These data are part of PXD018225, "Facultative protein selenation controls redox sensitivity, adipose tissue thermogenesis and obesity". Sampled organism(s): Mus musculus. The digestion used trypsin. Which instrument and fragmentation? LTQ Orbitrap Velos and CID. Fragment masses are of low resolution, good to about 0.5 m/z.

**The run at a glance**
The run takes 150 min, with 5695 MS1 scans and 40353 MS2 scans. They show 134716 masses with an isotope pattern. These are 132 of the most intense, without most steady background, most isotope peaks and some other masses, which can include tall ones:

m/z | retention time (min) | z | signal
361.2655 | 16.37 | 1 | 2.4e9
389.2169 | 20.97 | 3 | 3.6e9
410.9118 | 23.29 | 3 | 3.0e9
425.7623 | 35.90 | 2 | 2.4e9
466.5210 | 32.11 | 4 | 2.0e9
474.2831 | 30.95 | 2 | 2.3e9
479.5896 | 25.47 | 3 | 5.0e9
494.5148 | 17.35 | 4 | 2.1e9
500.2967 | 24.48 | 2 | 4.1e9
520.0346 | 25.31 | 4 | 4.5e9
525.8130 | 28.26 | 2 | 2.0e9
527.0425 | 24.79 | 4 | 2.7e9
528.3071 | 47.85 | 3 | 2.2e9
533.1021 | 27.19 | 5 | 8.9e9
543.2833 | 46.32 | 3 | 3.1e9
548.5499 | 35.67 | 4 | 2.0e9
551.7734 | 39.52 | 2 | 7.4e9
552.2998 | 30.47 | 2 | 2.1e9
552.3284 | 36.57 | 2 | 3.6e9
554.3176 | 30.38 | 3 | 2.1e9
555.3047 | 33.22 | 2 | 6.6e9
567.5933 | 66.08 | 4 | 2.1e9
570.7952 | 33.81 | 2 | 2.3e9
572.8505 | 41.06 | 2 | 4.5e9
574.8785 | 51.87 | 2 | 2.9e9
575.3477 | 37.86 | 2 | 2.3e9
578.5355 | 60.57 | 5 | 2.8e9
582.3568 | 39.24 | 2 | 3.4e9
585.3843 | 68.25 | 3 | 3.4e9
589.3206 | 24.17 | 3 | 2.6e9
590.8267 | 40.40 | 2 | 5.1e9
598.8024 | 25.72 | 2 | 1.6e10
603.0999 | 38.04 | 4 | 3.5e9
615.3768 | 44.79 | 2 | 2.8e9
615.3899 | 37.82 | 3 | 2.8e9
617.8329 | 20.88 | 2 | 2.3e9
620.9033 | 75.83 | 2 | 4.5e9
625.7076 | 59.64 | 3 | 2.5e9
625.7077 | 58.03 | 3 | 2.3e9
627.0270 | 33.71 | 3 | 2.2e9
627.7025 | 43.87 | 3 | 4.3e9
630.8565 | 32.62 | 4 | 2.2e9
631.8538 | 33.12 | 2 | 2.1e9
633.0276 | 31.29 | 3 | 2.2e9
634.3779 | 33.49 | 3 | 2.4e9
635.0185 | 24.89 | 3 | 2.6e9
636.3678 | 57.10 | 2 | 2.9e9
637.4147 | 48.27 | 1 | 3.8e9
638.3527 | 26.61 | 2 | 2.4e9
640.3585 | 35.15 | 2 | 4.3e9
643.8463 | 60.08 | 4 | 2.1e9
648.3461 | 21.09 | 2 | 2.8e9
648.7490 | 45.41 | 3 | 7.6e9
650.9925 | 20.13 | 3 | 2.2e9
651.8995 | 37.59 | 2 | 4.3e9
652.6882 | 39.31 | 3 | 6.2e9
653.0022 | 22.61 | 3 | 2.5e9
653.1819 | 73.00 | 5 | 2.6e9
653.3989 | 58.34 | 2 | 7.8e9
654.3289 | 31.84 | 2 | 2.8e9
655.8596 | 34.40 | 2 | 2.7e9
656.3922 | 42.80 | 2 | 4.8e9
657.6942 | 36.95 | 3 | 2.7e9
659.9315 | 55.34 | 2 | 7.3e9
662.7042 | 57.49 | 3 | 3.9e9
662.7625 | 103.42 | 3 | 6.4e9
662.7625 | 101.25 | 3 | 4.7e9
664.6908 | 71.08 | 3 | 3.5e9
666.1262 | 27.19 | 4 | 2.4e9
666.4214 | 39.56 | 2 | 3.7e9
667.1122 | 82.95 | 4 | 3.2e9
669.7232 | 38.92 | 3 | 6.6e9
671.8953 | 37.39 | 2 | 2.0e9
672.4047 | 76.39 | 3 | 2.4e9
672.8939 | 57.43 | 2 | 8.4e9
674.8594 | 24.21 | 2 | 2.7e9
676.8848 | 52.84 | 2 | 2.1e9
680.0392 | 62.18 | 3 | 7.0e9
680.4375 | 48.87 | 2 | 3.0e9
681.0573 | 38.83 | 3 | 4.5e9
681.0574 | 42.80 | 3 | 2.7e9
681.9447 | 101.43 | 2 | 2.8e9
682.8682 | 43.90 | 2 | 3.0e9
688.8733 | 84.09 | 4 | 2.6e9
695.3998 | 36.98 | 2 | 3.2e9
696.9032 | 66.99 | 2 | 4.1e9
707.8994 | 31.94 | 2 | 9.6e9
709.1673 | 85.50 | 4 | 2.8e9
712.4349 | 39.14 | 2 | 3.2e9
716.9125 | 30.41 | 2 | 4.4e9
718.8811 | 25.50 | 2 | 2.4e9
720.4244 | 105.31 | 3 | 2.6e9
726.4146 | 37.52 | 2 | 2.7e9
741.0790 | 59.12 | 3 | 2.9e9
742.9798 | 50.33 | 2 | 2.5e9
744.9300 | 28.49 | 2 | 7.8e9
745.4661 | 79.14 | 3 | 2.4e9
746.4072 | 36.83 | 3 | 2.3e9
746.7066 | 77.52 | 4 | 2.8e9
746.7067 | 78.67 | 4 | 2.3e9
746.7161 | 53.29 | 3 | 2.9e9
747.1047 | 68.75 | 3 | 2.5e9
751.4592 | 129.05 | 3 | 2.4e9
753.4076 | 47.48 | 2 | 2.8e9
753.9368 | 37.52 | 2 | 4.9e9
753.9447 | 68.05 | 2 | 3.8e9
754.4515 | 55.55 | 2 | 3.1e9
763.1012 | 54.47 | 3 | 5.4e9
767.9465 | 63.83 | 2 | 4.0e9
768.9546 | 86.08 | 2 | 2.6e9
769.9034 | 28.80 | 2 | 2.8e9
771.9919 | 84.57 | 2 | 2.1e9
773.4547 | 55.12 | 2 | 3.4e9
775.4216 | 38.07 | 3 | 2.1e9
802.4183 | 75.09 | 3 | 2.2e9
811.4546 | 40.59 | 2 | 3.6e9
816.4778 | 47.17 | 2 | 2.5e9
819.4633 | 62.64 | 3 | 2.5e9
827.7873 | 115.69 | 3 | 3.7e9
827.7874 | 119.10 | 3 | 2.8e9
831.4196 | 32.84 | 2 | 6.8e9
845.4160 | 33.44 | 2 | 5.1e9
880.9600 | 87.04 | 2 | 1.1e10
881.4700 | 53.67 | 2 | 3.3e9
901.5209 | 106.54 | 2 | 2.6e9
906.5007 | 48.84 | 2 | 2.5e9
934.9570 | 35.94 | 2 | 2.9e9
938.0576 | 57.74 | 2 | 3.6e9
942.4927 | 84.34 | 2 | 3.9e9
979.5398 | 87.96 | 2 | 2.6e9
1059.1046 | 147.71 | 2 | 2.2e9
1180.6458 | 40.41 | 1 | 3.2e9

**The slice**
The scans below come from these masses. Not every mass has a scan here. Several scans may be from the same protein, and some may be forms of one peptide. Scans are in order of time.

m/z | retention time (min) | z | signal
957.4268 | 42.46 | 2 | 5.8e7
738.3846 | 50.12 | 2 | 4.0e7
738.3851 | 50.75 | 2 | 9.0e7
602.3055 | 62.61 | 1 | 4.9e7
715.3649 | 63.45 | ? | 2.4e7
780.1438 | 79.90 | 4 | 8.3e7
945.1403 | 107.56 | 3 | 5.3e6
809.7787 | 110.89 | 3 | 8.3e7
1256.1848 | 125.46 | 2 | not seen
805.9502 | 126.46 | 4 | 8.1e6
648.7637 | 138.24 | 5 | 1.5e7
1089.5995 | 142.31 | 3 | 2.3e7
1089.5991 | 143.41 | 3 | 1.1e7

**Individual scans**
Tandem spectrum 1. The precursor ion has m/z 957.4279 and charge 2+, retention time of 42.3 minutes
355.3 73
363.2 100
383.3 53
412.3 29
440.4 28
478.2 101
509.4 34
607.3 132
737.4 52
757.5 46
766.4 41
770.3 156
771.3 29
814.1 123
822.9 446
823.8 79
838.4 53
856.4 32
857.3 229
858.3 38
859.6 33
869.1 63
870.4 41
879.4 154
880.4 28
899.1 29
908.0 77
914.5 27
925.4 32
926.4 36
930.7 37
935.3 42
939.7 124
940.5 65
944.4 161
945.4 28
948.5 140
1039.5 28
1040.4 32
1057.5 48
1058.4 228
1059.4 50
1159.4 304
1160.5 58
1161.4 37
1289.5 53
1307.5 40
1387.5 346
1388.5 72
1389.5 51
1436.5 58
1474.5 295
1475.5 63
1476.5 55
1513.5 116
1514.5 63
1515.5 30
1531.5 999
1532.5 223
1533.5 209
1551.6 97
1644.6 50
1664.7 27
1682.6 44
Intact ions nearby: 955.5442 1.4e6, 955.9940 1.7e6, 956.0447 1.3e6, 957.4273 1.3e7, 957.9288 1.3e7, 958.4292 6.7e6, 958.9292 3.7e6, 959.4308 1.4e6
Marked peaks: 363.2: y_3; 478.2: y_4; 607.3: y_5; 770.3: y_6; 857.3: y_7; 944.4: y_8; 1058.4: y_9; 1159.4: y_10; 1387.5: y_11; 1474.5: y_12; 1531.5: y_13; 766.4: y_13^2; 1644.6: y_14; 822.9: y_14^2; 879.4: y_15^2; 908.0: y_16^2; 383.3: b_4; 440.4: b_5; 856.4: b_8; 1057.5: b_10; 1307.5: b_12; 1436.5: b_13; 1551.6: b_14; 1682.6: b_15; 926.4: y_8-H2O; 1513.5: y_13-H2O; 814.1: y_14-H2O^2; 509.4: b_6-H2O; 737.4: b_7-H2O; 838.4: b_8-H2O; 1039.5: b_10-H2O; 1289.5: b_12-H2O; 1664.7: b_15-H2O; 355.3: a_4; 412.3: a_5; 948.5: p-H2O^2; 771.3: y_6 13C; 858.3: y_7 13C; 945.4: y_8 13C; 1059.4: y_9 13C; 1160.5: y_10 13C; 1388.5: y_11 13C; 1475.5: y_12 13C; 1532.5: y_13 13C
Shortlist: {"VGLIGSC(+125.05)TNSSYEDMGR": 0.99}
From: Aconitate hydratase, mitochondrial (Aco2, Q99KI0)

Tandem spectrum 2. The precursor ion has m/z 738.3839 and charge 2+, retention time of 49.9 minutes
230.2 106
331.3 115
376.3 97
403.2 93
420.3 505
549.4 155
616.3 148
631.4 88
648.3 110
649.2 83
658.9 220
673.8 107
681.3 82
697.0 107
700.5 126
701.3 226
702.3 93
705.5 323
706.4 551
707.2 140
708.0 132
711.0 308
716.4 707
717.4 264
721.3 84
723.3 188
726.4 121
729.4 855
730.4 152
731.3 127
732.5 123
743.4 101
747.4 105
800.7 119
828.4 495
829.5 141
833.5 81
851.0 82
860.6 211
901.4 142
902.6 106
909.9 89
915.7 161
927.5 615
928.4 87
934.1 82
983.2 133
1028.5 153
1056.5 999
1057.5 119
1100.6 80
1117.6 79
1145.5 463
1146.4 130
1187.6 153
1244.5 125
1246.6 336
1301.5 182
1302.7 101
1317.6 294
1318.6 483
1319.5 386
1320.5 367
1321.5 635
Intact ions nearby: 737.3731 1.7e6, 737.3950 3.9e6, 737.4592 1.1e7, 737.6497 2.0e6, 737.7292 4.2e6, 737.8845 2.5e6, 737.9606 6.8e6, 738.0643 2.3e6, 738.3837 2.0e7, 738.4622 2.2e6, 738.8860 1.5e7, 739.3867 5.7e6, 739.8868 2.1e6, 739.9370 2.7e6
Marked peaks: 420.3: y_4; 549.4: y_5; 648.3: y_6; 747.4: y_7; 860.6: y_8; 1145.5: y_10; 331.3: b_1; 616.3: b_3; 828.4: b_5; 927.5: b_6; 1056.5: b_7; 1187.6: b_8; 1244.5: b_9; 1301.5: b_10; 403.2: y_4-NH3; 631.4: y_6-NH3; 701.3: a_4; 829.5: b_5 13C; 928.4: b_6 13C; 1057.5: b_7 13C; 1146.4: y_10 13C; 1302.7: b_10 13C
Shortlist: {"(+229.16)-TGC(+125.05)LVVEMGGR": 0.99}
From: Large ribosomal subunit protein uL16m (Mrpl16, Q99N93)

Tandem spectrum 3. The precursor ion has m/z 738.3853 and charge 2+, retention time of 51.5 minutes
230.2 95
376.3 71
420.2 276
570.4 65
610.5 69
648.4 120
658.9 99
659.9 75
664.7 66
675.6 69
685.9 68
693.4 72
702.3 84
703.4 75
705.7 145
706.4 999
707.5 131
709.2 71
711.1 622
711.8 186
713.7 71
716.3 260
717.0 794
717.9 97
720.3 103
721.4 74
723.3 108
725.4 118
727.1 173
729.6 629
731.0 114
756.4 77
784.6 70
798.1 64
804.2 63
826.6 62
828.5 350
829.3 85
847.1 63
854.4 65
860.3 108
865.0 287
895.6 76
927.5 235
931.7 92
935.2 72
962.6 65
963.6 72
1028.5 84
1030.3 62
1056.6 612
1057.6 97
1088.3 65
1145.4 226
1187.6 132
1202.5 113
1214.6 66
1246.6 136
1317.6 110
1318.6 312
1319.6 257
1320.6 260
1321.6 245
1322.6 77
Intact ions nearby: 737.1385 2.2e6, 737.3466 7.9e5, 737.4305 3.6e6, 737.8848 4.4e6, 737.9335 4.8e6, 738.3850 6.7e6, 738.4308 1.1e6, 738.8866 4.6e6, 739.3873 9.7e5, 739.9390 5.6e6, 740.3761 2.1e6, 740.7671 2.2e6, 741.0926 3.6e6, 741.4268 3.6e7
The same precursor as scan 2, but 2 min later. The peaks in common include that scan's b_5, b_6, b_7, b_8, y_4, y_6, y_8 and y_10.
Marked peaks: 420.2: y_4; 648.4: y_6; 860.3: y_8; 1145.4: y_10; 828.5: b_5; 927.5: b_6; 1056.6: b_7; 1187.6: b_8; 729.6: p-H2O^2; 829.3: b_5 13C; 1057.6: b_7 13C
Shortlist: {"(+229.16)-TGC(+125.05)LVVEMGGR": 0.99}
From: Large ribosomal subunit protein uL16m (Mrpl16, Q99N93)

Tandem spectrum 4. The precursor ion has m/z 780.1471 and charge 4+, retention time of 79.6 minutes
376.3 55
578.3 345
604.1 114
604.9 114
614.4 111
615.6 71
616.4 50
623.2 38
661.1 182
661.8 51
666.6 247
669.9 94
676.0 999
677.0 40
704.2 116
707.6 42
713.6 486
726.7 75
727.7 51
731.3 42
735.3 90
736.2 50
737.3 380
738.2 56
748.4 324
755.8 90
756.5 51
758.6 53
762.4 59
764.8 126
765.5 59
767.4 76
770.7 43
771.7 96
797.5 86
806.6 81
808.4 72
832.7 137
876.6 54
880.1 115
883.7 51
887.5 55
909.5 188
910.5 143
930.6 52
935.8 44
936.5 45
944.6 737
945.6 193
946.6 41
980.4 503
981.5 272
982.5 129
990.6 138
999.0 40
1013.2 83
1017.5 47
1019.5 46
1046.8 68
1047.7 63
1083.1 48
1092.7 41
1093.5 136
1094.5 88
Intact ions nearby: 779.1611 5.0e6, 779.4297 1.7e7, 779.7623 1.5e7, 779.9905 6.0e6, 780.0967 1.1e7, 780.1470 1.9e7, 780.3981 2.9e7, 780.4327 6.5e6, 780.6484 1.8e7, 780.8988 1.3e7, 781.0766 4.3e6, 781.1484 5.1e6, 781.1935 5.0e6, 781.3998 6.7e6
Marked peaks: 623.2: y_5; 737.3: y_6; 808.4: y_7; 909.5: y_8; 980.4: y_9; 1093.5: y_10; 614.4: b_8^2; 755.8: b_10^2; 806.6: b_11^2; 880.1: b_12^2; 944.6: b_13^2; 1013.2: b_14^2; 676.0: b_14^3; 713.6: b_15^3; 832.7: b_19^3; 738.2: y_6 13C; 981.5: y_9 13C; 1094.5: y_10 13C
Shortlist: {"(+229.16)-ERELNNQNPWTFEHIATANMFGIR": 0.99}
From: Large ribosomal subunit protein uL16m (Mrpl16, Q99N93)

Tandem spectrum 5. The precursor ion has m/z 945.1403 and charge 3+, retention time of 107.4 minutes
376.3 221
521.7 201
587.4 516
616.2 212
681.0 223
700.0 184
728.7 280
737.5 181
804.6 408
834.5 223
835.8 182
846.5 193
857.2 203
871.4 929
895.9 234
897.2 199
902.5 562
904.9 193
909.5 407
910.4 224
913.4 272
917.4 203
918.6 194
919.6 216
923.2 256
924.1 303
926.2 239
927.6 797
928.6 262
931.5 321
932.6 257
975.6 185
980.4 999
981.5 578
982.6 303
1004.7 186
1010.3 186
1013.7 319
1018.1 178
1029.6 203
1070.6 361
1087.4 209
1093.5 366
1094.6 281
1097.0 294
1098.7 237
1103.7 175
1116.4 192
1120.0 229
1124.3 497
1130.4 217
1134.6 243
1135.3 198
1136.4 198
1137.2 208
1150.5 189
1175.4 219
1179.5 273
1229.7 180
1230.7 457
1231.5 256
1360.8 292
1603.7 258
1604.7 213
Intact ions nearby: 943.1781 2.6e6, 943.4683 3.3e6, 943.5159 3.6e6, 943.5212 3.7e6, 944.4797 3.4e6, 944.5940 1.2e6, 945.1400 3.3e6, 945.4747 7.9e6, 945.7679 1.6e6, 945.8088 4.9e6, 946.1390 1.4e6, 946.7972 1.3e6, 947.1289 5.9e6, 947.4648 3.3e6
Compared with scan 4, the neutral mass is about 284.16 Da lighter. Recurring here: scan 4's y_6, y_8, y_9 and y_10.
Marked peaks: 737.5: y_6; 909.5: y_8; 980.4: y_9; 1093.5: y_10; 1230.7: y_11; 616.2: y_11^2; 804.6: y_14^2; 1124.3: y_19^2; 587.4: b_3; 1603.7: b_11; 927.6: b_13^2; 1013.7: b_15^2; 1004.7: b_15-H2O^2; 1097.0: b_17-H2O^2; 910.4: y_8 13C; 981.5: y_9 13C; 1094.6: y_10 13C; 1231.5: y_11 13C; 1604.7: b_11 13C
Shortlist: {"(+229.16)-ELN(+0.98)NQNPWTFEHIATANMFGIR": 0.65, "(+229.16)-ELNNQN(+0.98)PWTFEHIATANMFGIR": 0.10, "(+229.16)-ELNNQ(+0.98)NPWTFEHIATANMFGIR": 0.05, "something else": 0.20}
The doubt is over which residue is modified.
From: Large ribosomal subunit protein uL16m (Mrpl16, Q99N93), if the peptide is right

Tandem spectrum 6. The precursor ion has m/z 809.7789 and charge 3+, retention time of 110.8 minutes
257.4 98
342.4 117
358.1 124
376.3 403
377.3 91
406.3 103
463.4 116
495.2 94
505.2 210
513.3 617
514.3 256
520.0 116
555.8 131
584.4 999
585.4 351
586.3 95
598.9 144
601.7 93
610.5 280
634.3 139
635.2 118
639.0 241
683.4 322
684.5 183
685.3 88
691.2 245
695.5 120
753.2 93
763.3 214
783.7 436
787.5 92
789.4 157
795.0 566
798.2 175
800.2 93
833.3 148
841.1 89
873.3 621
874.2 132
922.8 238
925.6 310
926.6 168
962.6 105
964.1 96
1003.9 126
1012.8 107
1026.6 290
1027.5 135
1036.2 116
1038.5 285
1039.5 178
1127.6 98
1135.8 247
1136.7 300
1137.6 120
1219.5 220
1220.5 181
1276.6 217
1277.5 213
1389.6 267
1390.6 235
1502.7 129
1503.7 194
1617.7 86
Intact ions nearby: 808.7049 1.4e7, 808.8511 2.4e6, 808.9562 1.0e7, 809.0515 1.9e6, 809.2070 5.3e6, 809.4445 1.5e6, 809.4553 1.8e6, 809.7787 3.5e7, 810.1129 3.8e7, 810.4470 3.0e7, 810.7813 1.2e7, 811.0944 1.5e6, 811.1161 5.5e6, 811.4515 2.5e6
Marked peaks: 376.3: y_1; 513.3: y_2; 257.4: y_2^2; 584.4: y_3; 683.4: y_4; 342.4: y_4^2; 406.3: y_5^2; 925.6: y_6; 463.4: y_6^2; 1038.5: y_7; 520.0: y_7^2; 783.7: y_10^2; 833.3: y_11^2; 555.8: y_11^3; 598.9: y_12^3; 962.6: y_13^2; 358.1: b_2; 505.2: b_3; 634.3: b_4; 763.3: b_5; 1219.5: b_7; 610.5: b_7^2; 1276.6: b_8; 639.0: b_8^2; 1389.6: b_9; 695.5: b_9^2; 1502.7: b_10; 873.3: b_12^2; 922.8: b_13^2; 495.2: y_2-H2O; 1026.6: b_15^2 or y_14-H2O^2; 377.3: y_1 13C; 514.3: y_2 13C; 585.4: y_3 13C; 684.5: y_4 13C; 926.6: y_6 13C; 1039.5: y_7 13C; 1220.5: b_7 13C; 1277.5: b_8 13C; 1390.6: b_9 13C
Shortlist: {"C(+125.05)EFEEVK(+229.16)GILNQVAHK(+229.16)": 0.99}
From: Large ribosomal subunit protein uL16m (Mrpl16, Q99N93)

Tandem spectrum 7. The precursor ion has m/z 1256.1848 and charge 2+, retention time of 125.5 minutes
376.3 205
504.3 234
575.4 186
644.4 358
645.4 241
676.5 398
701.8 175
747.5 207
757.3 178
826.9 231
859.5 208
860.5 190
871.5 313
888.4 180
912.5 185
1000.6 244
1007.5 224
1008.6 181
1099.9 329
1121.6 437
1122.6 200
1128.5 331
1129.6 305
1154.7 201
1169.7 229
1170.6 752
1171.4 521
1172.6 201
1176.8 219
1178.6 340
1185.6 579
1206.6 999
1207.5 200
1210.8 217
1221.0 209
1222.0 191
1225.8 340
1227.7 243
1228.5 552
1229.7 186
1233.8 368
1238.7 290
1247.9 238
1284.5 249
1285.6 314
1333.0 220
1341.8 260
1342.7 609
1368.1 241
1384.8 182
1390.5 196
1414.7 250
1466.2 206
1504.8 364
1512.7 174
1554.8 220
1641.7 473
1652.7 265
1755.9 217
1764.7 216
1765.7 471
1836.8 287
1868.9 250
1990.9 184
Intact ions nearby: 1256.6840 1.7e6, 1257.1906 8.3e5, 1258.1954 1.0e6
Marked peaks: 376.3: y_1; 504.3: y_3; 575.4: y_4; 676.5: y_5; 747.5: y_6; 860.5: y_7; 1007.5: y_8; 1121.6: y_9; 644.4: b_3; 871.5: b_5; 1128.5: b_7; 1227.7: b_8; 1504.8: b_10; 757.3: b_4 or y_12^2; 1008.6: y_8 13C; 1122.6: y_9 13C
Shortlist: {"(+229.16)-AK(+100.02)DINQEVYNFLATAGAK(+229.16)": 0.90}
From: Aconitate hydratase, mitochondrial (Aco2, Q99KI0)

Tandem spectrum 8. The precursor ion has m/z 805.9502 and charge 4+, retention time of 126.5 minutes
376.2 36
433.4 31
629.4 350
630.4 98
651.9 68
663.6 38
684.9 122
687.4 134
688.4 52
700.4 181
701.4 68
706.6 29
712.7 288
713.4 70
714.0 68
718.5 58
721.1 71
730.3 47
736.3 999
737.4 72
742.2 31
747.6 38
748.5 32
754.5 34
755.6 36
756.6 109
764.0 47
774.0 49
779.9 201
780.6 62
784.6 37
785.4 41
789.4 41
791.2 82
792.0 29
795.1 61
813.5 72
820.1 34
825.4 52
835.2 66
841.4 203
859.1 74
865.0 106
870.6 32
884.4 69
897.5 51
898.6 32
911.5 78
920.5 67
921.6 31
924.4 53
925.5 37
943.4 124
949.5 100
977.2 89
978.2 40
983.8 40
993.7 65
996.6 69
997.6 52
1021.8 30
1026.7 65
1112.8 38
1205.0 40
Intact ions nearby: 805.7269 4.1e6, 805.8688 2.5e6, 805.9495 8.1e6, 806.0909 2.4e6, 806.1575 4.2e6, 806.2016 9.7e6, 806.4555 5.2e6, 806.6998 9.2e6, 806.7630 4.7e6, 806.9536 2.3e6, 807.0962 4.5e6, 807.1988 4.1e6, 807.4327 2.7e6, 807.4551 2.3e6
Marked peaks: 376.2: y_1; 629.4: y_4; 700.4: y_5; 813.5: y_6; 884.4: y_7; 1021.8: y_18^2; 920.5: b_15^2; 977.2: b_16^2; 1026.7: b_17^2; 943.4: a_7; 630.4: y_4 13C; 701.4: y_5 13C
Shortlist: {"(+229.16)-NDANPETHAFVTSPEIVTALAIAGT(-18.01)LK(+229.16)": 0.85, "something else": 0.15}
From: Aconitate hydratase, mitochondrial (Aco2, Q99KI0)

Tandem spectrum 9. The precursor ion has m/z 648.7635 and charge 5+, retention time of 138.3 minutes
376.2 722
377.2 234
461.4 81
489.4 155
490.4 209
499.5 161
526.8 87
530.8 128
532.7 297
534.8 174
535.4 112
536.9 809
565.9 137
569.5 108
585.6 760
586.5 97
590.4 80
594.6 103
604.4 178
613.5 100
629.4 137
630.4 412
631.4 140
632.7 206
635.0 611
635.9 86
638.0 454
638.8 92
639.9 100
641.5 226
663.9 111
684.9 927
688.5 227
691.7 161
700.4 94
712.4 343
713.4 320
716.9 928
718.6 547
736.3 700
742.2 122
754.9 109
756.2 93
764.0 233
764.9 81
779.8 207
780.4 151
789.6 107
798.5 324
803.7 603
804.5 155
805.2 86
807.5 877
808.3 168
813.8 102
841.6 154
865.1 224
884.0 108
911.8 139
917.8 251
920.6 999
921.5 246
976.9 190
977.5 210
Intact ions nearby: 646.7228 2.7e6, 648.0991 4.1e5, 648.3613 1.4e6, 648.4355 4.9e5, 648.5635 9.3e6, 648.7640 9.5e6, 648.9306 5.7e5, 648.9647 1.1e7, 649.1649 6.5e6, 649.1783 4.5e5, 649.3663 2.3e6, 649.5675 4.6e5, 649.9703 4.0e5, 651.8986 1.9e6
Marked peaks: 376.2: y_1; 489.4: y_2; 590.4: y_3; 718.6: y_5; 813.8: y_14^2; 663.9: b_10^2; 764.0: b_12^2; 807.5: b_13^2; 920.6: b_15^2; 976.9: b_16^2; 629.4: y_4-H2O; 700.4: y_5-H2O or y_12^2; 377.2: y_1 13C
Shortlist: {"(+229.16)-NDANPETHAFVTSPEIVTALAIAGTLK(+229.16) as its M+1 isotope": 0.90}
From: Aconitate hydratase, mitochondrial (Aco2, Q99KI0)

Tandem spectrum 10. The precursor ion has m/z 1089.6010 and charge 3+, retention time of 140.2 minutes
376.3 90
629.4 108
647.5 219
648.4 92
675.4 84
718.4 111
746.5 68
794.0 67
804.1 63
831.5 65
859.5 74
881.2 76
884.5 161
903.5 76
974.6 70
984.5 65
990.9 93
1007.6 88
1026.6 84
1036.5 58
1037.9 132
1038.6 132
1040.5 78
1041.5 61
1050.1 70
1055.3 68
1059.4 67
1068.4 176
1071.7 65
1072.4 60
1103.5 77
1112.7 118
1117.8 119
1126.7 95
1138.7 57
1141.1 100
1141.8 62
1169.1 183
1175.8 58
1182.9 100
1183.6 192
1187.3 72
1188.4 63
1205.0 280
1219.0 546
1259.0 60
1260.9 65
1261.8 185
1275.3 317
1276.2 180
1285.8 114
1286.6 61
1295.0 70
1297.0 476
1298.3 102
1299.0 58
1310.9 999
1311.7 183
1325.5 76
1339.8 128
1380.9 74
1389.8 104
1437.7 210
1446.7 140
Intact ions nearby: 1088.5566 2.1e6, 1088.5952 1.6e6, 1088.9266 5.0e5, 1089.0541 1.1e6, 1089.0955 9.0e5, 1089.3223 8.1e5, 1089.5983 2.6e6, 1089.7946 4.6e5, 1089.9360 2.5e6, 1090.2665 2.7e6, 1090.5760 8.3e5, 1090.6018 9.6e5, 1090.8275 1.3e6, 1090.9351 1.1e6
Marked peaks: 376.3: y_1; 647.5: y_4; 718.4: y_5; 831.5: y_6; 990.9: b_16^2; 1040.5: b_17^2; 1126.7: b_19^2; 1183.6: b_20^2; 1219.0: b_21^2; 1275.3: b_22^2; 1310.9: b_23^2; 1389.8: b_25^2; 1446.7: b_26^2; 629.4: y_4-H2O; 884.5: y_7-H2O; 1117.8: b_19-H2O^2; 1380.9: b_25-H2O^2; 648.4: y_4 13C
Shortlist: {"(+229.16)-NDANPETHAFVTS(+27.99)PEIVTALAIAGTLK(+229.16)": 0.15, "(+229.16)-NDANPETHAFVT(+27.99)SPEIVTALAIAGTLK(+229.16)": 0.10, "(+229.16)-NDANPET(+27.99)HAFVTSPEIVTALAIAGTLK(+229.16)": 0.10, "something else": 0.65}
The doubt is over which residue is modified.
From: Aconitate hydratase, mitochondrial (Aco2, Q99KI0), if the peptide is right

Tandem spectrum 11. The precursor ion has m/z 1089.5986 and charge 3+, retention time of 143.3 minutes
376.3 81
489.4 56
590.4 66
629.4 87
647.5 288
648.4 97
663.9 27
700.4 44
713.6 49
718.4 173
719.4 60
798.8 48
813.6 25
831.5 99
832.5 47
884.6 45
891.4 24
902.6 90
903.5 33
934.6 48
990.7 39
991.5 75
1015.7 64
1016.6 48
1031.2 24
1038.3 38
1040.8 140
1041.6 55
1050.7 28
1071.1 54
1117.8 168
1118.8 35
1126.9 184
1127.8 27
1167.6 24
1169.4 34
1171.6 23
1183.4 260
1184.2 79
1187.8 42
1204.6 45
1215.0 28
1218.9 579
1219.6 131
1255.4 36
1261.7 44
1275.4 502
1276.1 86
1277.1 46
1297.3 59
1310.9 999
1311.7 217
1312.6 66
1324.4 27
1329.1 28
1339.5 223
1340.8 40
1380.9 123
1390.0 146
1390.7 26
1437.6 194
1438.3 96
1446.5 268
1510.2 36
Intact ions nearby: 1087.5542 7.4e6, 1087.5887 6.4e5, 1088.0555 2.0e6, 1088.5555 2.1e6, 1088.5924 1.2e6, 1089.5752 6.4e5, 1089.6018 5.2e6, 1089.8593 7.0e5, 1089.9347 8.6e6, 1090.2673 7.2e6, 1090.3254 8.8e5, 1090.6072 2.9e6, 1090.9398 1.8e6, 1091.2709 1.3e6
Marked peaks: 376.3: y_1; 489.4: y_2; 590.4: y_3; 647.5: y_4; 718.4: y_5; 831.5: y_6; 902.6: y_7; 1015.7: y_8; 1187.8: y_10; 663.9: b_10^2; 934.6: b_15^2; 1040.8: b_17^2; 1126.9: b_19^2; 1183.4: b_20^2; 1218.9: b_21^2; 1275.4: b_22^2; 1310.9: b_23^2; 1339.5: b_24^2; 1390.0: b_25^2; 1446.5: b_26^2; 629.4: y_4-H2O; 884.6: y_7-H2O; 1117.8: b_19-H2O^2; 1380.9: b_25-H2O^2; 1437.6: b_26-H2O^2 or b_26-NH3^2; 648.4: y_4 13C; 719.4: y_5 13C; 832.5: y_6 13C; 903.5: y_7 13C; 1016.6: y_8 13C
Shortlist: {"(+229.16)-NDANPETHAFVTS(+27.99)PEIVTALAIAGTLK(+229.16)": 0.55, "(+229.16)-NDANPETHAFVT(+27.99)SPEIVTALAIAGTLK(+229.16)": 0.25, "something else": 0.20}
The doubt is over which residue is modified.
From: Aconitate hydratase, mitochondrial (Aco2, Q99KI0)

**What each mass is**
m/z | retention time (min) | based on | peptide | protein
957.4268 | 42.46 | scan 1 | VGLIGSC(+125.05)TNSSYEDMGR | Aco2
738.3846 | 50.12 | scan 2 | (+229.16)-TGC(+125.05)LVVEMGGR | Mrpl16
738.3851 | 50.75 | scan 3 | (+229.16)-TGC(+125.05)LVVEMGGR | Mrpl16
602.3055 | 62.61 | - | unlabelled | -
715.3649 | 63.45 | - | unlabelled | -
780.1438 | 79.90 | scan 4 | (+229.16)-ERELNNQNPWTFEHIATANMFGIR | Mrpl16
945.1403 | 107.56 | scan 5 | (+229.16)-ELN(+0.98)NQNPWTFEHIATANMFGIR (uncertain) | Mrpl16, if the peptide is right
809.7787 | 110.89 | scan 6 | C(+125.05)EFEEVK(+229.16)GILNQVAHK(+229.16) | Mrpl16
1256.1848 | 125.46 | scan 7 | (+229.16)-AK(+100.02)DINQEVYNFLATAGAK(+229.16) | Aco2
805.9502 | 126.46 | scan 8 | (+229.16)-NDANPETHAFVTSPEIVTALAIAGT(-18.01)LK(+229.16) | Aco2
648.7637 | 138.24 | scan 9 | (+229.16)-NDANPETHAFVTSPEIVTALAIAGTLK(+229.16) as its M+1 isotope | Aco2
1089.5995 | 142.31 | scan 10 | (+229.16)-NDANPETHAFVTS(+27.99)PEIVTALAIAGTLK(+229.16) (only a guess) | Aco2, if the peptide is right
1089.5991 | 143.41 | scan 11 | (+229.16)-NDANPETHAFVTS(+27.99)PEIVTALAIAGTLK(+229.16) (site uncertain) | Aco2

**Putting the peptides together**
- Scans 1, 7, 8, 9 and 11: 3 peptides of Aconitate hydratase, mitochondrial (Aco2, Q99KI0). These scans cover residues 143-160, 379-395 and 480-506 of its 780 residues. Scan 10 may belong here too.
- Scans 2, 3, 4 and 6: 3 peptides of Large ribosomal subunit protein uL16m (Mrpl16, Q99N93). These scans cover residues 156-182 and 204-227 of its 251 residues. Scan 5 may belong here too.